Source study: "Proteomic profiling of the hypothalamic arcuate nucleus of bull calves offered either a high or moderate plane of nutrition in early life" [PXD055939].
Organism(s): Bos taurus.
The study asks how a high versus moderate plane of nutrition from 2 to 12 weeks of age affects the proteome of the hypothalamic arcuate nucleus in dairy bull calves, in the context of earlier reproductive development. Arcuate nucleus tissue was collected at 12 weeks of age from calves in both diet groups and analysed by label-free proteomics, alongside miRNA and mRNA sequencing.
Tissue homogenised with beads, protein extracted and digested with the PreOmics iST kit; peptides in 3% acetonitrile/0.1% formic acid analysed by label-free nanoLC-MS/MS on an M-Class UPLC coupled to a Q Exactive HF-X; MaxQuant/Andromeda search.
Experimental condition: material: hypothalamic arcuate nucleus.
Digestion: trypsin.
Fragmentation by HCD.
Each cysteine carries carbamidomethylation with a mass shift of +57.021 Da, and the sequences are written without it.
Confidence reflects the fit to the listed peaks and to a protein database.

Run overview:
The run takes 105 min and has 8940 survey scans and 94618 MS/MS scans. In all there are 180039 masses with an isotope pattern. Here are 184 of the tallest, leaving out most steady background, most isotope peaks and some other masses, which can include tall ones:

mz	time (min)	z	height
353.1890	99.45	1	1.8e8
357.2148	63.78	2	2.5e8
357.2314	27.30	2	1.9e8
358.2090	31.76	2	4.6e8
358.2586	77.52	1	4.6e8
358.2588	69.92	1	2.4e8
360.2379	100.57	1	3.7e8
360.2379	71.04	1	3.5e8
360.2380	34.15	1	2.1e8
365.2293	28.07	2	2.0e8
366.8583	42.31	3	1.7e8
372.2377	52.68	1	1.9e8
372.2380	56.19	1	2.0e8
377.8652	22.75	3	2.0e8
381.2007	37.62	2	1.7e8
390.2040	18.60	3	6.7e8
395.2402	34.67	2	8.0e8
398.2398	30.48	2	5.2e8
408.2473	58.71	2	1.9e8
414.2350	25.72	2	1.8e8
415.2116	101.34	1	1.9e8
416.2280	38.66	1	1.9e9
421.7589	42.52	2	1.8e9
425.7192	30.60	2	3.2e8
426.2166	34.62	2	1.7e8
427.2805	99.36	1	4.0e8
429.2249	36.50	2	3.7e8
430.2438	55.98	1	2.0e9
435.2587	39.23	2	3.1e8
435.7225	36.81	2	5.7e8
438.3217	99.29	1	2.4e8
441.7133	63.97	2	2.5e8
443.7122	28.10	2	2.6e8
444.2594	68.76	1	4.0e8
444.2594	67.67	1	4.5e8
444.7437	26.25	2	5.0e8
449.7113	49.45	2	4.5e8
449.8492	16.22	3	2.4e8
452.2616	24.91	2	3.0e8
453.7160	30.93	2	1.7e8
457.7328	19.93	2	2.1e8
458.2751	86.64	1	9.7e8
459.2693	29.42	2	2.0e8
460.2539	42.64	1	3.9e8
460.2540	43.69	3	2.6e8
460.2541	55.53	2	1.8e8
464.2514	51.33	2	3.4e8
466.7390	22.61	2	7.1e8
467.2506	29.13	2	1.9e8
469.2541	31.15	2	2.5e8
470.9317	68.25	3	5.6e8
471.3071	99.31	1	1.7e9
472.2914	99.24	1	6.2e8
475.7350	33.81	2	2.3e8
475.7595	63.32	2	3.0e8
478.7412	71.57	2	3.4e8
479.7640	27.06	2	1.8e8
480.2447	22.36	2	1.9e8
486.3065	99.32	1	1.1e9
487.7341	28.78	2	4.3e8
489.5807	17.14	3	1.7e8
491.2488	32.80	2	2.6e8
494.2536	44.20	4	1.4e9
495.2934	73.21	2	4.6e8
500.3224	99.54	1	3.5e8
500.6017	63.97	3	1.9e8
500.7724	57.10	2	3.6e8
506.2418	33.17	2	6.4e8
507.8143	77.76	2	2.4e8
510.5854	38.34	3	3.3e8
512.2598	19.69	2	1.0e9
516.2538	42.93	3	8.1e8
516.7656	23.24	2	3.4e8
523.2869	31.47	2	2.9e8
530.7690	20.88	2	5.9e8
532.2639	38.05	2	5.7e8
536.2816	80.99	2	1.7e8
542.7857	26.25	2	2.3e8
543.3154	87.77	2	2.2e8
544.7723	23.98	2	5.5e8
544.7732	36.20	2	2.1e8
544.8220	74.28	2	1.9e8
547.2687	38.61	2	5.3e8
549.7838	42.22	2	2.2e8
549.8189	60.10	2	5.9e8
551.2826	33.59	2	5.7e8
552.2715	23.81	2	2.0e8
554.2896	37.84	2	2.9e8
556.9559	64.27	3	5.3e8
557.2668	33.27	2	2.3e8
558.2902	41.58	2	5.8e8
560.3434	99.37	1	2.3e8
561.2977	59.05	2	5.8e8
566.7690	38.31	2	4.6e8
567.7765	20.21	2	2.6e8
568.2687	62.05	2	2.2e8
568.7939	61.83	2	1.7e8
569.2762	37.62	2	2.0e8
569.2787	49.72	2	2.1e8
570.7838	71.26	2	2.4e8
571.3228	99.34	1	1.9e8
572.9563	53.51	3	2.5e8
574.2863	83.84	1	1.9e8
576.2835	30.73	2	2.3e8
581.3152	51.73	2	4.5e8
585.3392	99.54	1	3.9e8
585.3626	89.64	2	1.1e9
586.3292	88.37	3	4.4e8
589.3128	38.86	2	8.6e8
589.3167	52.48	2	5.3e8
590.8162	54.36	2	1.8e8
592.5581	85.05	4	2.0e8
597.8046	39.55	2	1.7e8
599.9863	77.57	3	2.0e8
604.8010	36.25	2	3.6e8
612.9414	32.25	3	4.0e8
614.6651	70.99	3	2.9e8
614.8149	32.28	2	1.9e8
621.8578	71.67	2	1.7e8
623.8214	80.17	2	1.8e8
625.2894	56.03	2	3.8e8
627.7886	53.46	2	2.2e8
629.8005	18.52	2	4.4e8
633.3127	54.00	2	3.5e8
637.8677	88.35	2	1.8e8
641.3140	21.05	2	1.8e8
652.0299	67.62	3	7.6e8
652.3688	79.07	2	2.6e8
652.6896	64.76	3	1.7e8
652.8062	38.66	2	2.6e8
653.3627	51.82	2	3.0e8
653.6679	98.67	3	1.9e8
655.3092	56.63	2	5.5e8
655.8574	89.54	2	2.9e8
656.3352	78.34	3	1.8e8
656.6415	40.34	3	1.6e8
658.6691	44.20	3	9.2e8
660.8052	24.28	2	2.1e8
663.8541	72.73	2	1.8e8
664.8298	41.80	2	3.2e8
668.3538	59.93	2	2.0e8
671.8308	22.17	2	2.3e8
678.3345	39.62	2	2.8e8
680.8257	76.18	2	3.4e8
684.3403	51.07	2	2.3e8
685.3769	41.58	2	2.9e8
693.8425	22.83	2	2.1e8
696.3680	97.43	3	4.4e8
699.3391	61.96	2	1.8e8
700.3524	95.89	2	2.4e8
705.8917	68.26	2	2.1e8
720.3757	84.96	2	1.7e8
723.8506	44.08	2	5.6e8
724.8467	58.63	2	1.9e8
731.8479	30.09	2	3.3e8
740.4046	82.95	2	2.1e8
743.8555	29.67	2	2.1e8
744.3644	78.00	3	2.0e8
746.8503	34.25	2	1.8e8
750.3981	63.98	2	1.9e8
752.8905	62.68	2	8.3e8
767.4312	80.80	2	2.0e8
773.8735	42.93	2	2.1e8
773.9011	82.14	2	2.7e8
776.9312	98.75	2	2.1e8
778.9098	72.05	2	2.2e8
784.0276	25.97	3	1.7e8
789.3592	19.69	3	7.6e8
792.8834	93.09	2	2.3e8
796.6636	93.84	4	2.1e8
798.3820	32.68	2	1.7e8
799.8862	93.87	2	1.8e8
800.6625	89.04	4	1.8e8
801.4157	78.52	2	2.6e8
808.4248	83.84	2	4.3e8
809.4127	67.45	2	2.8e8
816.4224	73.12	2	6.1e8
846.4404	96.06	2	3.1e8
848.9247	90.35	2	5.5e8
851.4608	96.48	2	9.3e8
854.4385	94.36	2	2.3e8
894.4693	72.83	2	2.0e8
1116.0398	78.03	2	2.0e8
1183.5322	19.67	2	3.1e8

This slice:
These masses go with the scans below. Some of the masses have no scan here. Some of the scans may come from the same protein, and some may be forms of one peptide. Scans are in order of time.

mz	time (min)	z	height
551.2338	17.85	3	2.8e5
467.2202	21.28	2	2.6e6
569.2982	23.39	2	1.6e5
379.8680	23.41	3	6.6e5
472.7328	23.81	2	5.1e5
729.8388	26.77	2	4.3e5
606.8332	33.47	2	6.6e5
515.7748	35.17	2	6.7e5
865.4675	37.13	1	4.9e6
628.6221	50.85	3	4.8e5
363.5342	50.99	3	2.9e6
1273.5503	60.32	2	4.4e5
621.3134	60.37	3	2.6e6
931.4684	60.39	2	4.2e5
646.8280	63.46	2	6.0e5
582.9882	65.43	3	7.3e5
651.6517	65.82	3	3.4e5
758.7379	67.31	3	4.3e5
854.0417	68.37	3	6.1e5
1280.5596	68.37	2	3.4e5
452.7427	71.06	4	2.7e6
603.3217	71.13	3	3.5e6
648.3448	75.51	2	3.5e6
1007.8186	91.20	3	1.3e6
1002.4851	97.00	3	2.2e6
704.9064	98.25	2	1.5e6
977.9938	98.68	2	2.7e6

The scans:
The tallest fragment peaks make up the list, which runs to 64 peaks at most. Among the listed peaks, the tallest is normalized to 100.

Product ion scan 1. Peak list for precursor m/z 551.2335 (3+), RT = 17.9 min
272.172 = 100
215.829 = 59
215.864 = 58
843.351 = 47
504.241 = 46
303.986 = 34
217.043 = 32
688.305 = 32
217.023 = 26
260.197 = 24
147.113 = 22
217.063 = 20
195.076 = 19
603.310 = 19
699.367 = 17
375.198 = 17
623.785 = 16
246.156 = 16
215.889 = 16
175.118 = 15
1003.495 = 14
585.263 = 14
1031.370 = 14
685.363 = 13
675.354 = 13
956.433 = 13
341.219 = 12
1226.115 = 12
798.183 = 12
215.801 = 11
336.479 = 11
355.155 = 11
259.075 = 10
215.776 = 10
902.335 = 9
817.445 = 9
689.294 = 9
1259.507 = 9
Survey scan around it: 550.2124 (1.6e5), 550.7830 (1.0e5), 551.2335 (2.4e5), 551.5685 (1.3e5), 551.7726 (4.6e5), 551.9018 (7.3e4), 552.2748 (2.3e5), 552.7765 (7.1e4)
Hits:
1. EM(ox)ENRDEEVEEAR [firm]
Fragment annotation: 504.241: y4, 688.305: y11++, 603.310: y5, 375.198: y3, 623.785: y10++, 246.156: y2, 175.118: y1, 1031.370: b8-H2O, 259.075: b2-H2O, 902.335: b7-H2O

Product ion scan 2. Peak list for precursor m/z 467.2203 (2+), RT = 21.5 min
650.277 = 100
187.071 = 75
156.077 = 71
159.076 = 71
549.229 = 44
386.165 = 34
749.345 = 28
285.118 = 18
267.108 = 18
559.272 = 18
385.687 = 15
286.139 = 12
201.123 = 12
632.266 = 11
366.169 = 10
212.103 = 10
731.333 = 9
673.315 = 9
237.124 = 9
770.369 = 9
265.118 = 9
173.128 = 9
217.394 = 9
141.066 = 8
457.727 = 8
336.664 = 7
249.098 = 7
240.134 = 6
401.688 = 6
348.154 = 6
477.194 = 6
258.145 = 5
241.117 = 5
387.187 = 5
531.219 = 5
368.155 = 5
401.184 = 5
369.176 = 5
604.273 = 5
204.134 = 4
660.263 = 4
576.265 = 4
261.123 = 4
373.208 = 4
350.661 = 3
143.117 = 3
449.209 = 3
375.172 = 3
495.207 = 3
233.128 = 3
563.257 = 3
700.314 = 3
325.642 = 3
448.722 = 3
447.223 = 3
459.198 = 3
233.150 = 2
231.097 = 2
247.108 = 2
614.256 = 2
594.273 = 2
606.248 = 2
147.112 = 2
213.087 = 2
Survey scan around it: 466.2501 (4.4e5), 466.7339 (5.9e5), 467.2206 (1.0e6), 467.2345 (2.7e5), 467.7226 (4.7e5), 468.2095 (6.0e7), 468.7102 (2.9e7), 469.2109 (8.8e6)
Hits:
1. YPNPEEGK [good]
Fragment annotation: 559.272: y5, 385.687: y7++, 673.315: y6, 770.369: y7, 204.134: y2, 261.123: b2, 233.128: a2, 147.112: y1

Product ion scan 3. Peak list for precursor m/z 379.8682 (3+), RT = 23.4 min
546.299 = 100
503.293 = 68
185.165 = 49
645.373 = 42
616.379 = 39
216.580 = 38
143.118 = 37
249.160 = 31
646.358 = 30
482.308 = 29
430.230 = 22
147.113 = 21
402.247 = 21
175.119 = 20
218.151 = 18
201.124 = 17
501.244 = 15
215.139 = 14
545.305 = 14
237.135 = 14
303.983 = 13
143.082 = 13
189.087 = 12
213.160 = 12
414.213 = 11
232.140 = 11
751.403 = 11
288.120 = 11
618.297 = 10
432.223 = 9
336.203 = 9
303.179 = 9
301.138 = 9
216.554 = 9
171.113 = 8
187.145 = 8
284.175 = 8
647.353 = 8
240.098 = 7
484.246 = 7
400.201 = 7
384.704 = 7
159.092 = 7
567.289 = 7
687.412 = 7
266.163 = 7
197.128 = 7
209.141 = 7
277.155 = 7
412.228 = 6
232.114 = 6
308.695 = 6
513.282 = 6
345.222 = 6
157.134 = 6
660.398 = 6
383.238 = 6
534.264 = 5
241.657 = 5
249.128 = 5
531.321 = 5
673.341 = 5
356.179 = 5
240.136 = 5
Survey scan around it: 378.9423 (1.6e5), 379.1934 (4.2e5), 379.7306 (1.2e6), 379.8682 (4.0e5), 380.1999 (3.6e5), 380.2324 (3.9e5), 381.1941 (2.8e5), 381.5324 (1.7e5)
Hits:
1. AVSEALHPDAK [firm]
Fragment annotation: 143.118: a2, 430.230: y4, 147.113: y1, 218.151: y2, 201.124: y2-NH3, 171.113: b2, 484.246: y9++, 567.289: y5, 240.136: b3-H2O

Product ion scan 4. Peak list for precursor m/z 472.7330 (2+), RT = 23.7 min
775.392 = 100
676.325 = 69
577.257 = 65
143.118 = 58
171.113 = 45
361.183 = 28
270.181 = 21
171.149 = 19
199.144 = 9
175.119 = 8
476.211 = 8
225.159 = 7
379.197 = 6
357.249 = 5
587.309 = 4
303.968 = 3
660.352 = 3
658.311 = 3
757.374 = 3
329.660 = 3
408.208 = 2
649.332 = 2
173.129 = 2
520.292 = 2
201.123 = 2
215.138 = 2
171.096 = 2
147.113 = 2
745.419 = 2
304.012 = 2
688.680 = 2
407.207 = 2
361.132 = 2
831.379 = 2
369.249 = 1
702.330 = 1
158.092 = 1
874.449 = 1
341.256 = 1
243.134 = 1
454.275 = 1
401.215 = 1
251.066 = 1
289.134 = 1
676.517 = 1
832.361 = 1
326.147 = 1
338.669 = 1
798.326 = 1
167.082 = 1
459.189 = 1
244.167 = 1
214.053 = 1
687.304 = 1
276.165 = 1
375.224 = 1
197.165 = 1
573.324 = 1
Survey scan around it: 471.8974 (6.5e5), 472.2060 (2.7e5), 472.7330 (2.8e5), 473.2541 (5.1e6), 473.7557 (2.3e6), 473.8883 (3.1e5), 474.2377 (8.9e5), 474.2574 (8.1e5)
Hits:
1. IEDPDVEK [good]
Fragment annotation: 587.309: y5, 215.138: a2, 147.113: y1, 831.379: y7, 702.330: y6, 243.134: b2, 375.224: y3
Probable second peptide in the scan: AVVVTDGER, 2+, precursor 473.25. Ions: 171.113: b2, 175.119: y1, 270.181: b3, 361.183: y3, 369.249: b4, 476.211: y4, 577.257: y5, 676.325: y6, 775.392: y7

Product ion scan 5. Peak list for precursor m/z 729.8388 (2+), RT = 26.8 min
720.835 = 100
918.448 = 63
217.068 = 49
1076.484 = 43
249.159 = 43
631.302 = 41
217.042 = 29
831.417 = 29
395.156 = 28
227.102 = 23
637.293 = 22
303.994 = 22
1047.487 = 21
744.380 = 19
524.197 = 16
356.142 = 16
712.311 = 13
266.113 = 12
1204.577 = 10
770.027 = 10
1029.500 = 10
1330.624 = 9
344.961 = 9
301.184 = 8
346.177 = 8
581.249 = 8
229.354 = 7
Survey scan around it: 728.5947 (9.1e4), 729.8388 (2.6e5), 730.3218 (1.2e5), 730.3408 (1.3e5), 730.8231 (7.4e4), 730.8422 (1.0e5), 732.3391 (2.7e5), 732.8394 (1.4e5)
Hits:
1. QGPEESSLGDGTGPK [firm]
Fragment annotation: 720.835: precursor-H2O++, 918.448: y10, 631.302: y7, 831.417: y9, 395.156: b4-NH3, 227.102: PE internal, 637.293: y13++, 1047.487: y11, 744.380: y8, 524.197: b5-NH3, 356.142: PEE internal, 266.113: b3-NH3, 1330.624: y14, 301.184: y3

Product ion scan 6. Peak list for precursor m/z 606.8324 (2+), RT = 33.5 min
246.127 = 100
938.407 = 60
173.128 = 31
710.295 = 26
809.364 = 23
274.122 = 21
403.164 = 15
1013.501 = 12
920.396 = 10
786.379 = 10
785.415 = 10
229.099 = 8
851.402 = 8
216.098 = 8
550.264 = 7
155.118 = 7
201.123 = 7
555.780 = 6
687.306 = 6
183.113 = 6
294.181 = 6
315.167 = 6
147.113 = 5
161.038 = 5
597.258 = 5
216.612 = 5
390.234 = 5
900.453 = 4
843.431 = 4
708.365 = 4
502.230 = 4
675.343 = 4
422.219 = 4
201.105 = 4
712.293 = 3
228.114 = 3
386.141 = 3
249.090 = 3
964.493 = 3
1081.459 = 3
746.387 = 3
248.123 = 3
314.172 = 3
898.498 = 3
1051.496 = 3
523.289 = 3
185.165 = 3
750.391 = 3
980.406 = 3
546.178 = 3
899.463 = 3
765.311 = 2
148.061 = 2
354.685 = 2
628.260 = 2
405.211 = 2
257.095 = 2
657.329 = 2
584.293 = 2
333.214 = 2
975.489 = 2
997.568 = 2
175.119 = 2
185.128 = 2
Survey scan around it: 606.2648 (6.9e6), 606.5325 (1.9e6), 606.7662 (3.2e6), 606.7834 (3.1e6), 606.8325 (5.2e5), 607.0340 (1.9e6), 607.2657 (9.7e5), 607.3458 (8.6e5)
Hits:
1. SQVLPQEGQVK [good]
Fragment annotation: 785.415: y7, 216.098: b2, 315.167: b3, 147.113: y1, 898.498: y8, 997.568: y9

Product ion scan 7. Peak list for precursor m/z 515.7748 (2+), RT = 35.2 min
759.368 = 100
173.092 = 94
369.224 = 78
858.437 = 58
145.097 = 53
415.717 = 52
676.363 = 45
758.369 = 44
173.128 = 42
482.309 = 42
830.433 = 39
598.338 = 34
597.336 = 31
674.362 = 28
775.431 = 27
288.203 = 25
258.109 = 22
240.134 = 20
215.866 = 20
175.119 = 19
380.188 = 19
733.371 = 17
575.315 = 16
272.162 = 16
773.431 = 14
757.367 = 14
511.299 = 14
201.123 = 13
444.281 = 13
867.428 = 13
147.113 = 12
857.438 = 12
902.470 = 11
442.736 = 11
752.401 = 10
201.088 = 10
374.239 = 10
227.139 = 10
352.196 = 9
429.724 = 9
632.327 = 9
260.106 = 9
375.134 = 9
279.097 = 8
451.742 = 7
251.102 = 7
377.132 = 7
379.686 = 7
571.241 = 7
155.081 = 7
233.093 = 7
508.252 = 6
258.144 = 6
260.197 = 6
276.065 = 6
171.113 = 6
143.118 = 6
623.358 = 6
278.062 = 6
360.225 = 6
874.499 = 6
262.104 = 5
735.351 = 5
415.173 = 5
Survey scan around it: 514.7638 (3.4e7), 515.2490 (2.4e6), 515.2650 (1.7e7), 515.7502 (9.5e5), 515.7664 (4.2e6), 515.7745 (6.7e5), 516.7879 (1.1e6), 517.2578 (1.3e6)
Hits:
1. SIPTENELK [good]
Fragment annotation: 415.717: y7++, 173.128: a2, 830.433: y7, 733.371: y6, 201.123: b2, 147.113: y1, 632.327: y5, 260.197: y2
Probable second peptide in the scan: TAVCDIPPR, 2+, precursor 514.76. Ions: 173.092: b2, 175.119: y1, 272.162: b3, 369.224: y3, 482.309: y4, 597.336: y5, 757.367: y6

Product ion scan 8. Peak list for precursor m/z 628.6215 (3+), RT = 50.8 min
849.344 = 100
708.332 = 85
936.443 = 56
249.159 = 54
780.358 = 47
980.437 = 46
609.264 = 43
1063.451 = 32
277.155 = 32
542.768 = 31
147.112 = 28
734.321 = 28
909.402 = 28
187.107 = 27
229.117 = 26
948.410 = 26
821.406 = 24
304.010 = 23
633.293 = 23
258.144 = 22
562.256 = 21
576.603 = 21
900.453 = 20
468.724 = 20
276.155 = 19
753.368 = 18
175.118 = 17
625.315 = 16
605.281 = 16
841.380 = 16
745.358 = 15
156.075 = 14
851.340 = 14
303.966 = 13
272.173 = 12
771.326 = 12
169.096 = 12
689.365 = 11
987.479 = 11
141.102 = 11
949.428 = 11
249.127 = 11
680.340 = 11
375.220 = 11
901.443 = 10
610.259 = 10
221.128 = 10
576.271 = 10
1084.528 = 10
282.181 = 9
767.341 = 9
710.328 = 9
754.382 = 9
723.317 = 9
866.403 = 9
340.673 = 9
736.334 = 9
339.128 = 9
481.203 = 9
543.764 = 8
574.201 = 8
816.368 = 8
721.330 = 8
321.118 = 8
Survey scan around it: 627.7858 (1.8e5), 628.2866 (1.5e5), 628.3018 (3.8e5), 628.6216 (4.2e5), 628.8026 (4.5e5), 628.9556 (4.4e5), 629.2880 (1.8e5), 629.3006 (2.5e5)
Hits:
1. LDHDGAVLDVDEDDVEK [firm]
Fragment annotation: 849.344: y7, 708.332: b7, 936.443: b9, 609.264: b6, 1063.451: y9, 147.112: y1, 734.321: y6, 229.117: b2, 948.410: y8, 821.406: b8, 258.144: y2-H2O, 468.724: b9++, 276.155: y2, 605.281: y5, 375.220: y3, 481.203: b4

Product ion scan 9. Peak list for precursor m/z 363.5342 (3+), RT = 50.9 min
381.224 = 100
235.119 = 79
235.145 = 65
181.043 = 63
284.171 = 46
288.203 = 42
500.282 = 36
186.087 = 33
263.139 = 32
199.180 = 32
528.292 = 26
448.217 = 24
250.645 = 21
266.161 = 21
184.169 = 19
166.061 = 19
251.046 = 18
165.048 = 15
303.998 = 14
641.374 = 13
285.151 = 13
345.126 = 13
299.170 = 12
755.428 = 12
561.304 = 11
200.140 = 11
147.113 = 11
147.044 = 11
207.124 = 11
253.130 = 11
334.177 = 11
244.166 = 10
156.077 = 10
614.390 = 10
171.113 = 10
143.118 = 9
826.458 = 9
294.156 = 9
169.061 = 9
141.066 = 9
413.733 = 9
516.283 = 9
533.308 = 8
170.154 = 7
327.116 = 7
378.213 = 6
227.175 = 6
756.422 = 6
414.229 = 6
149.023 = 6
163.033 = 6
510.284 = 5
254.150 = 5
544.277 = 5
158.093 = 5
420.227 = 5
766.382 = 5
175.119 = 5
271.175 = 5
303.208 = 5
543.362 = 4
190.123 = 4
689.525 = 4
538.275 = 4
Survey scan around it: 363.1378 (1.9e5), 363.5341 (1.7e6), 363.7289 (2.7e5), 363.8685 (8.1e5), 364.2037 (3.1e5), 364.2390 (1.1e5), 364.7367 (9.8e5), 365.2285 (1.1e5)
Hits:
1. YVANIFPHK [firm]
Fragment annotation: 381.224: y3, 235.145: a2, 284.171: y2, 263.139: b2, 528.292: y4, 448.217: b4, 266.161: y2-H2O, 641.374: y5, 299.170: ANI internal, 755.428: y6, 561.304: b5, 147.113: y1, 334.177: b3, 826.458: y7, 413.733: y7++, 533.308: a5, 378.213: y6++, 510.284: y4-H2O, 544.277: b5-NH3, 420.227: a4

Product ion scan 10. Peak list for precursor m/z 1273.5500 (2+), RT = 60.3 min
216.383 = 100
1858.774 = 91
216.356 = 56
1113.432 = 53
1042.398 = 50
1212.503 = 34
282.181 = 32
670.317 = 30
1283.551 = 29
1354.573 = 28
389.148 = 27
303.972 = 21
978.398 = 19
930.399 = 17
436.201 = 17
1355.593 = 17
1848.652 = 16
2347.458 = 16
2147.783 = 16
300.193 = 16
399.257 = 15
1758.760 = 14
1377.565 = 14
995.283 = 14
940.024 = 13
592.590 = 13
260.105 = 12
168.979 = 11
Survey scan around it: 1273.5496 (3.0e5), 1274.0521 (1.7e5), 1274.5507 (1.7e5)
Hits:
1. VTVVCEPEDYAAVASEM(ox)QDSDSK [good]
Fragment annotation: 1858.774: y17, 1113.432: y10, 1042.398: y9, 1212.503: y11, 282.181: b3-H2O, 670.317: b6-H2O, 1283.551: y12, 1354.573: y13, 389.148: VCE internal, 978.398: y9-CH4SO, 436.201: y4, 300.193: b3, 399.257: b4, 260.105: VC internal

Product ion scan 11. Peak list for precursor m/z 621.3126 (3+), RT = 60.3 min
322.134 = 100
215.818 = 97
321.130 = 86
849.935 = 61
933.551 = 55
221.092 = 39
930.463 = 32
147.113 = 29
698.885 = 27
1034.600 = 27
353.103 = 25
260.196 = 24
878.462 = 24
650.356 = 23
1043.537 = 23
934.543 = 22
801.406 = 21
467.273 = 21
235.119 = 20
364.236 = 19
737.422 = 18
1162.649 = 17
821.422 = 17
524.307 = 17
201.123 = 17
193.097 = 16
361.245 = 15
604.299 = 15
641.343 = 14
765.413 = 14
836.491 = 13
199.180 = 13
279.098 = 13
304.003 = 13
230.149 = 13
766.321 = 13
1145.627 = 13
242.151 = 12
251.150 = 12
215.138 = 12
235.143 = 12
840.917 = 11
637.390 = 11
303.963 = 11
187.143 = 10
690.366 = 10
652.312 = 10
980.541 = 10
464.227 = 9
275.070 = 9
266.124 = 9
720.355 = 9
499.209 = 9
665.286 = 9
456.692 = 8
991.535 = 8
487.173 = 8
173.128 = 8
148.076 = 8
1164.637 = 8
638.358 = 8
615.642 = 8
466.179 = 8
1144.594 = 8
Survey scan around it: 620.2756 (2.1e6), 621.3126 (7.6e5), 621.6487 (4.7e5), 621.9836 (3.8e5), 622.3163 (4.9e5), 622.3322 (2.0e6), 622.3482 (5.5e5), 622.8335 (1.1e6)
Hits:
1. YGMNPHQTPAQLYTLK [firm]
Fragment annotation: 849.935: y15++, 933.551: y8, 221.092: b2, 147.113: y1, 698.885: y12++, 1034.600: y9, 260.196: y2, 650.356: y11++, 467.273: y8++, 1162.649: y10, 821.422: y14++, 524.307: y4, 193.097: a2, 361.245: y3, 641.343: y11-H2O++, 836.491: y7, 1145.627: y10-NH3, 840.917: y15-H2O++, 637.390: y5, 690.366: y12-NH3++, 464.227: PHQT internal, 456.692: b8-NH3++, 615.642: precursor-NH3+++, 466.179: b4

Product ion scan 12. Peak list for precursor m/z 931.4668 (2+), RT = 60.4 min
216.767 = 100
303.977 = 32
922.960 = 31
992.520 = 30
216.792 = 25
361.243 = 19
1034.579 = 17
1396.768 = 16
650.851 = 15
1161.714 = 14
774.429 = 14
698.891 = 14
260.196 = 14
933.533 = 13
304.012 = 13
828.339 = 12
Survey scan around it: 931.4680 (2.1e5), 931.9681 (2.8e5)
The same neutral mass as scan 11, in a different charge state and at about the same time. The peaks in common include that scan's y2, y3, y8, y9 and y12++.
Hits:
1. YGMNPHQTPAQLYTLK [good]
Fragment annotation: 922.960: precursor-NH3++, 361.243: y3, 1034.579: y9, 1396.768: y12, 698.891: y12++, 260.196: y2, 933.533: y8, 828.339: b7

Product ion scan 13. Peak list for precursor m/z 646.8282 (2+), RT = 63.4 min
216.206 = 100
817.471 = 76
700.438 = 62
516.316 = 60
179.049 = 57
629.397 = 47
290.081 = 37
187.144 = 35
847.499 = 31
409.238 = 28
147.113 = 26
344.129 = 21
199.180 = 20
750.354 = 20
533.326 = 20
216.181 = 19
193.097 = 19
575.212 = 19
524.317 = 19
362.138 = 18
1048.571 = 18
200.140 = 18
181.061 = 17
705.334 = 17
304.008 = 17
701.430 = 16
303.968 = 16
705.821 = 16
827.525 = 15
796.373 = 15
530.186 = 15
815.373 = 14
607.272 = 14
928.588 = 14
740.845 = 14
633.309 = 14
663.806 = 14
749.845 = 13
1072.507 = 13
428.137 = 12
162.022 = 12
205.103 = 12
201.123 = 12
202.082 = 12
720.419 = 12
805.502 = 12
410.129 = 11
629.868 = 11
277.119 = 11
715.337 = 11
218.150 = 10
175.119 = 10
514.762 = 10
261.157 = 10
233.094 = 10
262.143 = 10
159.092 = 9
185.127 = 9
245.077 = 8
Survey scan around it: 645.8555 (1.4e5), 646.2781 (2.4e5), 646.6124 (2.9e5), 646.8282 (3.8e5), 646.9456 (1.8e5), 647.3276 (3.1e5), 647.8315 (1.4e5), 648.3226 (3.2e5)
Hits:
1. EDSNFALGQLAK [firm]
Fragment annotation: 700.438: y7, 516.316: y5, 629.397: y6, 847.499: y8, 147.113: y1, 575.212: b5-H2O, 1048.571: y10, 200.140: y2-H2O, 428.137: b4-H2O, 201.123: y2-NH3, 218.150: y2, 245.077: b2

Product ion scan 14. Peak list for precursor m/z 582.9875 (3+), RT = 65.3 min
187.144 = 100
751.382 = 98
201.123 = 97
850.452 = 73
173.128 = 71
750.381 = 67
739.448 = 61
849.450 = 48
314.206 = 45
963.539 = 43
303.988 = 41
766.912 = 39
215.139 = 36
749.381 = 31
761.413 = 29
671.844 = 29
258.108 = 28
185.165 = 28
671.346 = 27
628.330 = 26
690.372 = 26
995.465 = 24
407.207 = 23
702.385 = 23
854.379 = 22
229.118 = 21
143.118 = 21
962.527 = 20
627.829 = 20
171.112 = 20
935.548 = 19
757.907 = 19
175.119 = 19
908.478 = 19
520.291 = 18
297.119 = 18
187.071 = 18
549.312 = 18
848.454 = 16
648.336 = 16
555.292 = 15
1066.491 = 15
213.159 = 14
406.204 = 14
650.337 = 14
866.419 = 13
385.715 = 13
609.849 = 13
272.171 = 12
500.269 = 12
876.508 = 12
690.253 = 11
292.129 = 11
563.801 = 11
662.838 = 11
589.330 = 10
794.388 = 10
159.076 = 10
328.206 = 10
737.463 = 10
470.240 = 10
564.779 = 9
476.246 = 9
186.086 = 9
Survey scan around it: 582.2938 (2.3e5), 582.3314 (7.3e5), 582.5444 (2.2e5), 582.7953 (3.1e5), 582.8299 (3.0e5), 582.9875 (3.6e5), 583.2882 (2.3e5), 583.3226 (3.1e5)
Hits:
1. TLEGQLTQHPGLSIPR [good]
Fragment annotation: 187.144: a2, 739.448: y7, 766.912: y14++, 215.139: b2, 702.385: y13++, 757.907: y14-H2O++, 175.119: y1, 609.849: y11++, 272.171: y2, 876.508: y8

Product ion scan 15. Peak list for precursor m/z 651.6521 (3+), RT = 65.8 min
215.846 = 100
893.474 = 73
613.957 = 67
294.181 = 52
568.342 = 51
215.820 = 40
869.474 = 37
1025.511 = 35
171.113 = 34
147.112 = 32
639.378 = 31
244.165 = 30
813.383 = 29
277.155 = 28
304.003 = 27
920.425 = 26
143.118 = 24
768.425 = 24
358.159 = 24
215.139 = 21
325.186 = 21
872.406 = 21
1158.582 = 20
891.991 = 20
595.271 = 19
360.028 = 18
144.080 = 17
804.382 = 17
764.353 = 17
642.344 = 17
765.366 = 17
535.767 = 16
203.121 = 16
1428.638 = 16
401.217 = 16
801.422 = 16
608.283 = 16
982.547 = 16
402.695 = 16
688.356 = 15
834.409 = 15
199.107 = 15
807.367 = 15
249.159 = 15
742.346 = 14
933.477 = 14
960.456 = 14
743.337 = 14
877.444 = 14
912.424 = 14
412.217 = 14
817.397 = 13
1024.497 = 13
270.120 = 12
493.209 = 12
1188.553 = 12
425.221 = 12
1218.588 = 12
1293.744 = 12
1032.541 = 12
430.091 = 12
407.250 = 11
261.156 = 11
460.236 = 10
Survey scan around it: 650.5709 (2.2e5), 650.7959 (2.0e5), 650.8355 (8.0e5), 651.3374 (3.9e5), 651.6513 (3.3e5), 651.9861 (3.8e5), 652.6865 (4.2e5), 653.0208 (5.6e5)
Hits:
1. IPEGKPENQFAFN(deam)GEFK [good]
Fragment annotation: 613.957: y16+++, 294.181: y2, 147.112: y1, 813.383: y7, 277.155: y2-NH3, 920.425: y16++, 595.271: y5, 1428.638: y12, 807.367: y14++, 742.346: y6, 960.456: y8

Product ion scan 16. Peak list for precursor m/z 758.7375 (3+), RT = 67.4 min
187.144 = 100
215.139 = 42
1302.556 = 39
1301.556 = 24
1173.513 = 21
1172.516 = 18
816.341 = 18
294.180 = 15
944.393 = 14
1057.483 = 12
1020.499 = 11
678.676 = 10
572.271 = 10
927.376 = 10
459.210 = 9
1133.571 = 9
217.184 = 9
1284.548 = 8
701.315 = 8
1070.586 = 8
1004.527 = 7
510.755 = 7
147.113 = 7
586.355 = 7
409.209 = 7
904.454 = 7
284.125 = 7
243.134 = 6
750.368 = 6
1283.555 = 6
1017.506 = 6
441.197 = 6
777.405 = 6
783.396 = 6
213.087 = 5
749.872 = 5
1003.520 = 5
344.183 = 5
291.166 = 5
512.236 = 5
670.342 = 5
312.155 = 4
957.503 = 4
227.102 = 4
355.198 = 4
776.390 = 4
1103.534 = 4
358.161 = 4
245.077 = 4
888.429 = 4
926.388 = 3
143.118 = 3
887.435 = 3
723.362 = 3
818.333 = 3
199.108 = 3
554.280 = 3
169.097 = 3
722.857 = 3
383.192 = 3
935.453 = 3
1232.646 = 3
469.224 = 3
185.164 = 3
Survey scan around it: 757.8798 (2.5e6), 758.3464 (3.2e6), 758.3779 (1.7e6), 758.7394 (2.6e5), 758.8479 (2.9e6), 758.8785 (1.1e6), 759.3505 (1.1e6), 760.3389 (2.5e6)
Hits:
1. IISREVSDGIIAPGYENEALK [tentative]
Fragment annotation: 1020.499: y9, 1070.586: b10, 510.755: y9++, 147.113: y1, 957.503: b9
Probable second peptide in the scan: TLEDLQDEYDFK, 2+, precursor 758.35. Ions: 215.139: b2, 294.180: y2, 344.183: b3, 409.209: y3, 459.210: b4, 572.271: y4, 701.315: y5, 816.341: y6, 1057.483: y8, 1172.516: y9, 1301.556: y10

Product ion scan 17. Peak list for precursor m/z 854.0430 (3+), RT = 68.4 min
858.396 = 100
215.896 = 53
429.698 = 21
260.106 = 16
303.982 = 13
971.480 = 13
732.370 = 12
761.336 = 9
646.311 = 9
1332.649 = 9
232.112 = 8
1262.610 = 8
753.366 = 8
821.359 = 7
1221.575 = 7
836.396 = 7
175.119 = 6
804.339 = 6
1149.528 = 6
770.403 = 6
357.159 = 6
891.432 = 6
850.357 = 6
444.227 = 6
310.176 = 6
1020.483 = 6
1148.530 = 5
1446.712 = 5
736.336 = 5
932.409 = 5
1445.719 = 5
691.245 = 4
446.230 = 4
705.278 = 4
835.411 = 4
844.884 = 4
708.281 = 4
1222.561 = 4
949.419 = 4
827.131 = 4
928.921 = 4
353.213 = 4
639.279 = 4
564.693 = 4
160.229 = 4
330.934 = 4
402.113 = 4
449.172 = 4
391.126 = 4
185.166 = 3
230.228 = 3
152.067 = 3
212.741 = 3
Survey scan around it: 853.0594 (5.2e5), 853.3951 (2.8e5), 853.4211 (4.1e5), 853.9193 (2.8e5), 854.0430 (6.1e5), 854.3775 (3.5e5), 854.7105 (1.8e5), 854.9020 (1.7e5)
Hits:
1. NGNYCVLQM(ox)DQSYIPDENEVR [firm]
Fragment annotation: 858.396: y7, 429.698: y7++, 260.106: CV internal, 971.480: y8, 761.336: y6, 646.311: y5, 232.112: CV-CO internal, 821.359: b7, 1221.575: y10, 175.119: y1, 804.339: b7-NH3, 691.245: b6-NH3, 708.281: b6, 949.419: b8, 449.172: b4, 391.126: QM(ox)D internal

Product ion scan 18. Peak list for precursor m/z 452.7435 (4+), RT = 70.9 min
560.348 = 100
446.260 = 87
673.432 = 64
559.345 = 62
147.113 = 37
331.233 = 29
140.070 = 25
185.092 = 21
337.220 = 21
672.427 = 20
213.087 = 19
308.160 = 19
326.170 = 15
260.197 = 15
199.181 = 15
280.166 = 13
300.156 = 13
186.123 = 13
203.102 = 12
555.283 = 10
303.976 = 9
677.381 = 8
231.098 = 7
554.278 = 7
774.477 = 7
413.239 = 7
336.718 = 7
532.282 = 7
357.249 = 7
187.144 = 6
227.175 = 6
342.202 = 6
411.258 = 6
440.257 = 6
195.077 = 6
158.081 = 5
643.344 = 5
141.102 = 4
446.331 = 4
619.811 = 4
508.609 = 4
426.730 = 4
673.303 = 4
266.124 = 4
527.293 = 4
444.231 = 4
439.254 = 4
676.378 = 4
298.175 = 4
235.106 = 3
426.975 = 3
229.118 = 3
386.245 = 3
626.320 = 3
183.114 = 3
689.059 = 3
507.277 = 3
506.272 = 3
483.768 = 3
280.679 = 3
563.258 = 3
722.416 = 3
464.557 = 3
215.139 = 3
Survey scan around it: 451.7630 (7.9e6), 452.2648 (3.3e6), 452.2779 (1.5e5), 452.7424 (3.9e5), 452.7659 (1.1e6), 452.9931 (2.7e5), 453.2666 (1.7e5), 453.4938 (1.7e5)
Hits:
1. NVAGHYISPFHDIPLK [good]
Fragment annotation: 147.113: y1, 260.197: y2, 186.123: a2, 532.282: y14+++, 357.249: y3, 508.609: y13+++, 426.730: y7-NH3++, 527.293: y9++, 483.768: y8++, 722.416: y6
Probable second peptide in the scan: ETLLDAIK, 2+, precursor 451.76. Ions: 231.098: b2, 331.233: y3, 446.260: y4, 559.345: y5, 672.427: y6

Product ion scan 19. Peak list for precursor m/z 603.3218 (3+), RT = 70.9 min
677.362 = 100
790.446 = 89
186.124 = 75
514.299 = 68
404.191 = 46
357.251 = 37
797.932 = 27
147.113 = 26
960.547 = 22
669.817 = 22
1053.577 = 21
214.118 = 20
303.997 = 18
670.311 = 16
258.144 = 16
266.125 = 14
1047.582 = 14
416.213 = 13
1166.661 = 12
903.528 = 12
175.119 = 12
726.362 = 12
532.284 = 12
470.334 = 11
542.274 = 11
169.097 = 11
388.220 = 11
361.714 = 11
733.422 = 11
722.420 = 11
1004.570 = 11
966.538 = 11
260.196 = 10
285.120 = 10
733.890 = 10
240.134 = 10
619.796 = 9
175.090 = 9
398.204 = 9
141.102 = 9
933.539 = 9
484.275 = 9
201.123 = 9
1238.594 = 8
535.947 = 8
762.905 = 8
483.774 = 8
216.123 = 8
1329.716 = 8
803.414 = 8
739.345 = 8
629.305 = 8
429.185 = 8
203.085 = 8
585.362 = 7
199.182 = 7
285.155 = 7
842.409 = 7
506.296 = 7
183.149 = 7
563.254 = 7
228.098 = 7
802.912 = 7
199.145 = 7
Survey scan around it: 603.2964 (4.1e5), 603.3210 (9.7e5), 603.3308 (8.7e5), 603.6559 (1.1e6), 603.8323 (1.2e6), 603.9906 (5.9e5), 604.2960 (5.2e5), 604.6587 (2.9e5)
Same neutral mass as scan 18, in a different charge state and at about the same time. Shared peaks include that scan's y1, y2, y3, y6, y8++ and y14+++.
Hits:
1. NVAGHYISPFHDIPLK [firm]
Fragment annotation: 186.124: a2, 357.251: y3, 797.932: y14++, 147.113: y1, 669.817: b12++, 1053.577: y9, 214.118: b2, 266.125: AGH internal, 1166.661: y10, 726.362: b13++, 532.284: y14+++, 470.334: y4, 361.714: y6++, 722.420: y6, 966.538: y8, 260.196: y2, 733.890: y12++, 484.275: y8++ isotope, 483.774: y8++, 1329.716: y11, 429.185: AGHY internal, 585.362: y5, 285.155: b3, 842.409: b8

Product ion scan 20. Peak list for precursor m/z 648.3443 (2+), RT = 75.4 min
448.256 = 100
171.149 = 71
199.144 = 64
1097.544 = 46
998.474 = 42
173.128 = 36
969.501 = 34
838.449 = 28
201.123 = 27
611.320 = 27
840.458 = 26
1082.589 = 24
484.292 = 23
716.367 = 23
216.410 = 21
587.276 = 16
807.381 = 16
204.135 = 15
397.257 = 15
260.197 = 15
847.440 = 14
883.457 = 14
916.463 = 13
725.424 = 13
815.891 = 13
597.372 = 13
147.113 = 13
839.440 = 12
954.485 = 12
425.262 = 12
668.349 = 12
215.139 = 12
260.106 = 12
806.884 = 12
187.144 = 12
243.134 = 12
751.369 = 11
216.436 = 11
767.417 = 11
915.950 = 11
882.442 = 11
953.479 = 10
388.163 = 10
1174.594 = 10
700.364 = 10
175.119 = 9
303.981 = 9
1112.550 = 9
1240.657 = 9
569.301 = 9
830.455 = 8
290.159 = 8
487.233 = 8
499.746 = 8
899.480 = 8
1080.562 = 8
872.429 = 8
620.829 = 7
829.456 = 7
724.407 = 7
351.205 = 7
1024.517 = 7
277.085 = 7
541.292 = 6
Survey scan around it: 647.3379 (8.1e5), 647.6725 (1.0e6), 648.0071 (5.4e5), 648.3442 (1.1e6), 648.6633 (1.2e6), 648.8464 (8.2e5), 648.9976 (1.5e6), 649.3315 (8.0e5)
Hits:
1. VVVCNLYPFGK [firm]
Fragment annotation: 448.256: y4, 171.149: a2, 199.144: b2, 1097.544: y9, 998.474: y8, 838.449: y7, 611.320: y5, 204.135: y2, 147.113: y1, 668.349: b6-NH3, 388.163: CNL internal, 487.233: VCNL internal, 499.746: y8++, 724.407: y6, 351.205: y3
Probable second peptide in the scan: ISIEM(ox)NGTLEDQLSHLK, 3+, precursor 648.66. Ions: 201.123: b2, 260.197: y2, 397.257: y3, 484.292: y4, 597.372: y5, 840.458: y7, 969.501: y8, 1082.589: y9, 1240.657: y11

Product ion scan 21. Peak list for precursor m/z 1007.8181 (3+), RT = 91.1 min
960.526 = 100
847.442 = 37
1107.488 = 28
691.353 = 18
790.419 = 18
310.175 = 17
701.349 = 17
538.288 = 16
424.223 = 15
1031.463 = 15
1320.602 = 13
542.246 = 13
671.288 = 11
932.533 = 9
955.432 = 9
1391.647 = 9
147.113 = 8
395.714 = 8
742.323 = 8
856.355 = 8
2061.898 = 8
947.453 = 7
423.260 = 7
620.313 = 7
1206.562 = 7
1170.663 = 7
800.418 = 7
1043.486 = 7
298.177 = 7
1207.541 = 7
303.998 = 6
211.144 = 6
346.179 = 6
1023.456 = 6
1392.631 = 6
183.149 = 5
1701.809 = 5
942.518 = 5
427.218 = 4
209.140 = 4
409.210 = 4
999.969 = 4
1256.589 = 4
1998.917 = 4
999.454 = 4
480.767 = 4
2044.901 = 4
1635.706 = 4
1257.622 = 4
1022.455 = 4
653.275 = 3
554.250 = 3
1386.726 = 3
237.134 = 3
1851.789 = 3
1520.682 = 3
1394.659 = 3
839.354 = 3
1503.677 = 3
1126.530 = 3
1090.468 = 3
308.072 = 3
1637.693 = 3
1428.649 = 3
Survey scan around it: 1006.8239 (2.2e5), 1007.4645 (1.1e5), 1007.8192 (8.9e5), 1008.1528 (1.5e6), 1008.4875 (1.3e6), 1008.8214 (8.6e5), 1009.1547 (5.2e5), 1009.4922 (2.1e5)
Hits:
1. HVSPAGAAVGIPLSEDEANVCM(ox)VYDLYK [firm]
Fragment annotation: 960.526: b11, 847.442: b10, 1107.488: y8, 691.353: b8, 790.419: b9, 310.175: y2, 701.349: y5, 538.288: y4, 424.223: b10++, 1031.463: y17++, 1320.602: y10, 542.246: PLSED internal, 671.288: PLSEDE internal, 932.533: a11, 1391.647: y11, 147.113: y1, 395.714: b9++, 2061.898: y17, 947.453: y7, 423.260: y3, 620.313: b7, 1206.562: y9, 1170.663: b13, 800.418: y6, 1043.486: y8-CH4SO, 298.177: PLS internal, 211.144: IP internal, 346.179: b8++, 183.149: IP-CO internal, 942.518: b11-H2O, 427.218: PLSE internal, 209.140: a2, 1256.589: y23-H2O++, 480.767: b11++, 2044.901: y17-NH3, 1635.706: y13, 1022.455: y17-H2O++, 554.250: y8++, 1386.726: b15, 237.134: b2, 1851.789: y15, 1520.682: y12, 1090.468: y8-NH3, 308.072: CM(ox) internal

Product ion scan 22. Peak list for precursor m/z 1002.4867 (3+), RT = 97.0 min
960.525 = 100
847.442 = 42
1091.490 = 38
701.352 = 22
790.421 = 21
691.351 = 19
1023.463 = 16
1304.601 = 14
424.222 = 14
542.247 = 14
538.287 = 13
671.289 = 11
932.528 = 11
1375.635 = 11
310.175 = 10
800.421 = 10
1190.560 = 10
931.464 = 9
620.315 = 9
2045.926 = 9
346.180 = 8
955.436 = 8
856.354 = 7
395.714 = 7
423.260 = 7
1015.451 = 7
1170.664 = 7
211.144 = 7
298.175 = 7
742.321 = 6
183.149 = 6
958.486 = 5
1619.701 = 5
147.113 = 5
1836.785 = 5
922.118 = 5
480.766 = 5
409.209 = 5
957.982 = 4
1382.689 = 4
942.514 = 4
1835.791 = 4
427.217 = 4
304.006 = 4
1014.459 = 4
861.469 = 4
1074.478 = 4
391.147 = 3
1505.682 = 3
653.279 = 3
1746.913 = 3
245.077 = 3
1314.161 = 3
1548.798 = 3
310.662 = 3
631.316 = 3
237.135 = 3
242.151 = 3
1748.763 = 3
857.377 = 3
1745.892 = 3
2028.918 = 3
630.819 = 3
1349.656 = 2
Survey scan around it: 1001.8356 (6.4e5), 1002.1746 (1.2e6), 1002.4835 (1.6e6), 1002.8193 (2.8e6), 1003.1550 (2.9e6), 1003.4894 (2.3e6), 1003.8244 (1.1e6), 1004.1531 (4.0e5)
Against scan 21, the neutral mass is about 15.99 Da lighter. Recurring here: scan 21's b11++, b13, y1, y2, y3, y4, y5 and y6. Shifted by that mass: that scan's y7 to 931.464, y8 to 1091.490, y9 to 1190.560, y10 to 1304.601, y11 to 1375.635.
Hits:
1. HVSPAGAAVGIPLSEDEANVCMVYDLYK [firm]
Fragment annotation: 960.525: b11, 847.442: b10, 1091.490: y8, 701.352: y5, 790.421: b9, 691.351: b8, 1023.463: y17++, 1304.601: y10, 424.222: b10++, 542.247: PLSED internal, 538.287: y4, 671.289: PLSEDE internal, 932.528: a11, 1375.635: y11, 310.175: y2, 800.421: y6, 1190.560: y9, 931.464: y7, 620.315: b7, 2045.926: y17, 346.180: b8++, 395.714: b9++, 423.260: y3, 1170.664: b13, 211.144: IP internal, 298.175: PLS internal, 183.149: IP-CO internal, 958.486: b20++ isotope, 1619.701: y13, 147.113: y1, 1836.785: y15 isotope, 480.766: b11++, 957.982: b20++, 942.514: b11-H2O, 1835.791: y15, 427.217: PLSE internal, 1014.459: y17-H2O++, 391.147: VCM internal, 245.077: ED internal, 310.662: b7++, 237.135: b2, 242.151: AAV internal, 1748.763: y14

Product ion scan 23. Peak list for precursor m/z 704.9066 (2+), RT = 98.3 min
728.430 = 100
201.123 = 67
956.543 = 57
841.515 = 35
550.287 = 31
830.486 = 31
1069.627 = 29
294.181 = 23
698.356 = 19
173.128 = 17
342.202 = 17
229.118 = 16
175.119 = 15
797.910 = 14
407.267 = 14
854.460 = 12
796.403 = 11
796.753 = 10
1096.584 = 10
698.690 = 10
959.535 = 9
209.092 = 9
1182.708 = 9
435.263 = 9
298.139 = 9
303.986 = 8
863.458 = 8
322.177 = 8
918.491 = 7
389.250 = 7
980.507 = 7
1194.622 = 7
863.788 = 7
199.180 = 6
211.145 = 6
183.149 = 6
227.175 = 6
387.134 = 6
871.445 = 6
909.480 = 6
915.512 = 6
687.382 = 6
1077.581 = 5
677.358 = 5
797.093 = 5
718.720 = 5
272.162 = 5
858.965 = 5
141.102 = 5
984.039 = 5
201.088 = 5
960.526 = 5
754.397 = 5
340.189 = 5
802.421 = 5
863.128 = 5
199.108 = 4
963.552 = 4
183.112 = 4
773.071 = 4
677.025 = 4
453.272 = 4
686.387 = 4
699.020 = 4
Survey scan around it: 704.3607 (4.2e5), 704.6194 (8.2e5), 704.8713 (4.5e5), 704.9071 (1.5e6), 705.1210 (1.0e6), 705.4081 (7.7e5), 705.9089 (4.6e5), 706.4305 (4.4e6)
Hits:
1. EPILDLPLETIR [firm]
Fragment annotation: 728.430: y6, 201.123: LD-CO internal, 956.543: y8, 841.515: y7, 550.287: b5-H2O, 1069.627: y9, 342.202: ILD internal, 229.118: LD internal, 175.119: y1, 209.092: b2-H2O, 1182.708: y10, 435.263: b4-H2O, 322.177: b3-H2O, 389.250: y3, 199.180: IL-CO internal, 211.145: PI internal, 183.149: PI-CO internal, 227.175: IL internal, 340.189: b3, 199.108: a2, 453.272: b4

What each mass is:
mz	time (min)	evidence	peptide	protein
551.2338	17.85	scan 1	EM(ox)ENRDEEVEEAR	MYO18A
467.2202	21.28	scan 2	YPNPEEGK	PGM2
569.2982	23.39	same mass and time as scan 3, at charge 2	AVSEALHPDAK	INPP5B
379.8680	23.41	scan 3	AVSEALHPDAK	INPP5B
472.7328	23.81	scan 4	IEDPDVEK	INPP5B
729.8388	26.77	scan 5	QGPEESSLGDGTGPK	MYO18A
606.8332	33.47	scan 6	SQVLPQEGQVK	BTBD8
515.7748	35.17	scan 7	SIPTENELK	TRAPPC2L
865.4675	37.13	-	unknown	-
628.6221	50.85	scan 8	LDHDGAVLDVDEDDVEK	MYO18A
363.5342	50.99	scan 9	YVANIFPHK	PPA2
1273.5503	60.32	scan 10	VTVVCEPEDYAAVASEM(ox)QDSDSK	ATIC
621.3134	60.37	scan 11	YGMNPHQTPAQLYTLK	ATIC
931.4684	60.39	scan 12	YGMNPHQTPAQLYTLK	ATIC
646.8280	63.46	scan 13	EDSNFALGQLAK	DIS3L2
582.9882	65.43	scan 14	TLEGQLTQHPGLSIPR	MYO18A
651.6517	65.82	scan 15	IPEGKPENQFAFN(deam)GEFK	PPA2
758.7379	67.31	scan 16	IISREVSDGIIAPGYENEALK (uncertain)	ATIC, if the peptide is right
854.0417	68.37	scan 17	NGNYCVLQM(ox)DQSYIPDENEVR	ATIC
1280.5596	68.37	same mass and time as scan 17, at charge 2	NGNYCVLQM(ox)DQSYIPDENEVR	ATIC
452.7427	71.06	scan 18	NVAGHYISPFHDIPLK	PPA2
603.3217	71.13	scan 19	NVAGHYISPFHDIPLK	PPA2
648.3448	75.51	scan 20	VVVCNLYPFGK	ATIC
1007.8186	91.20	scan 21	HVSPAGAAVGIPLSEDEANVCM(ox)VYDLYK	ATIC
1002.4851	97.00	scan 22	HVSPAGAAVGIPLSEDEANVCMVYDLYK	ATIC
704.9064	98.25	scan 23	EPILDLPLETIR	INPP5B
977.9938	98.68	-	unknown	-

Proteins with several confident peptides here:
- Scans 1, 5, 8 and 14: 4 peptides of Unconventional myosin-XVIIIa (MYO18A, A0AAA9S813). These scans cover residues 171-186, 382-398, 738-752 and 1597-1609 of its 2445 residues.
- Scans 3, 4 and 23: 3 peptides of Type II inositol 1,4,5-trisphosphate 5-phosphatase (INPP5B, A0A3Q1LUU0). These scans cover residues 351-361, 478-485 and 742-753 of its 948 residues.
- Scans 9, 15, 18 and 19: 3 peptides of inorganic diphosphatase (PPA2, A0A3Q1LXA8). These scans cover residues 62-77, 136-144 and 251-267 of its 342 residues.
- Scans 10, 11, 12, 17, 20, 21 and 22: 5 peptides of Bifunctional purine biosynthesis protein ATIC (ATIC, Q0VCK0). These scans cover residues 98-108, 142-164, 208-223, 267-294 and 359-379 of its 592 residues. Scan 16 may belong here too.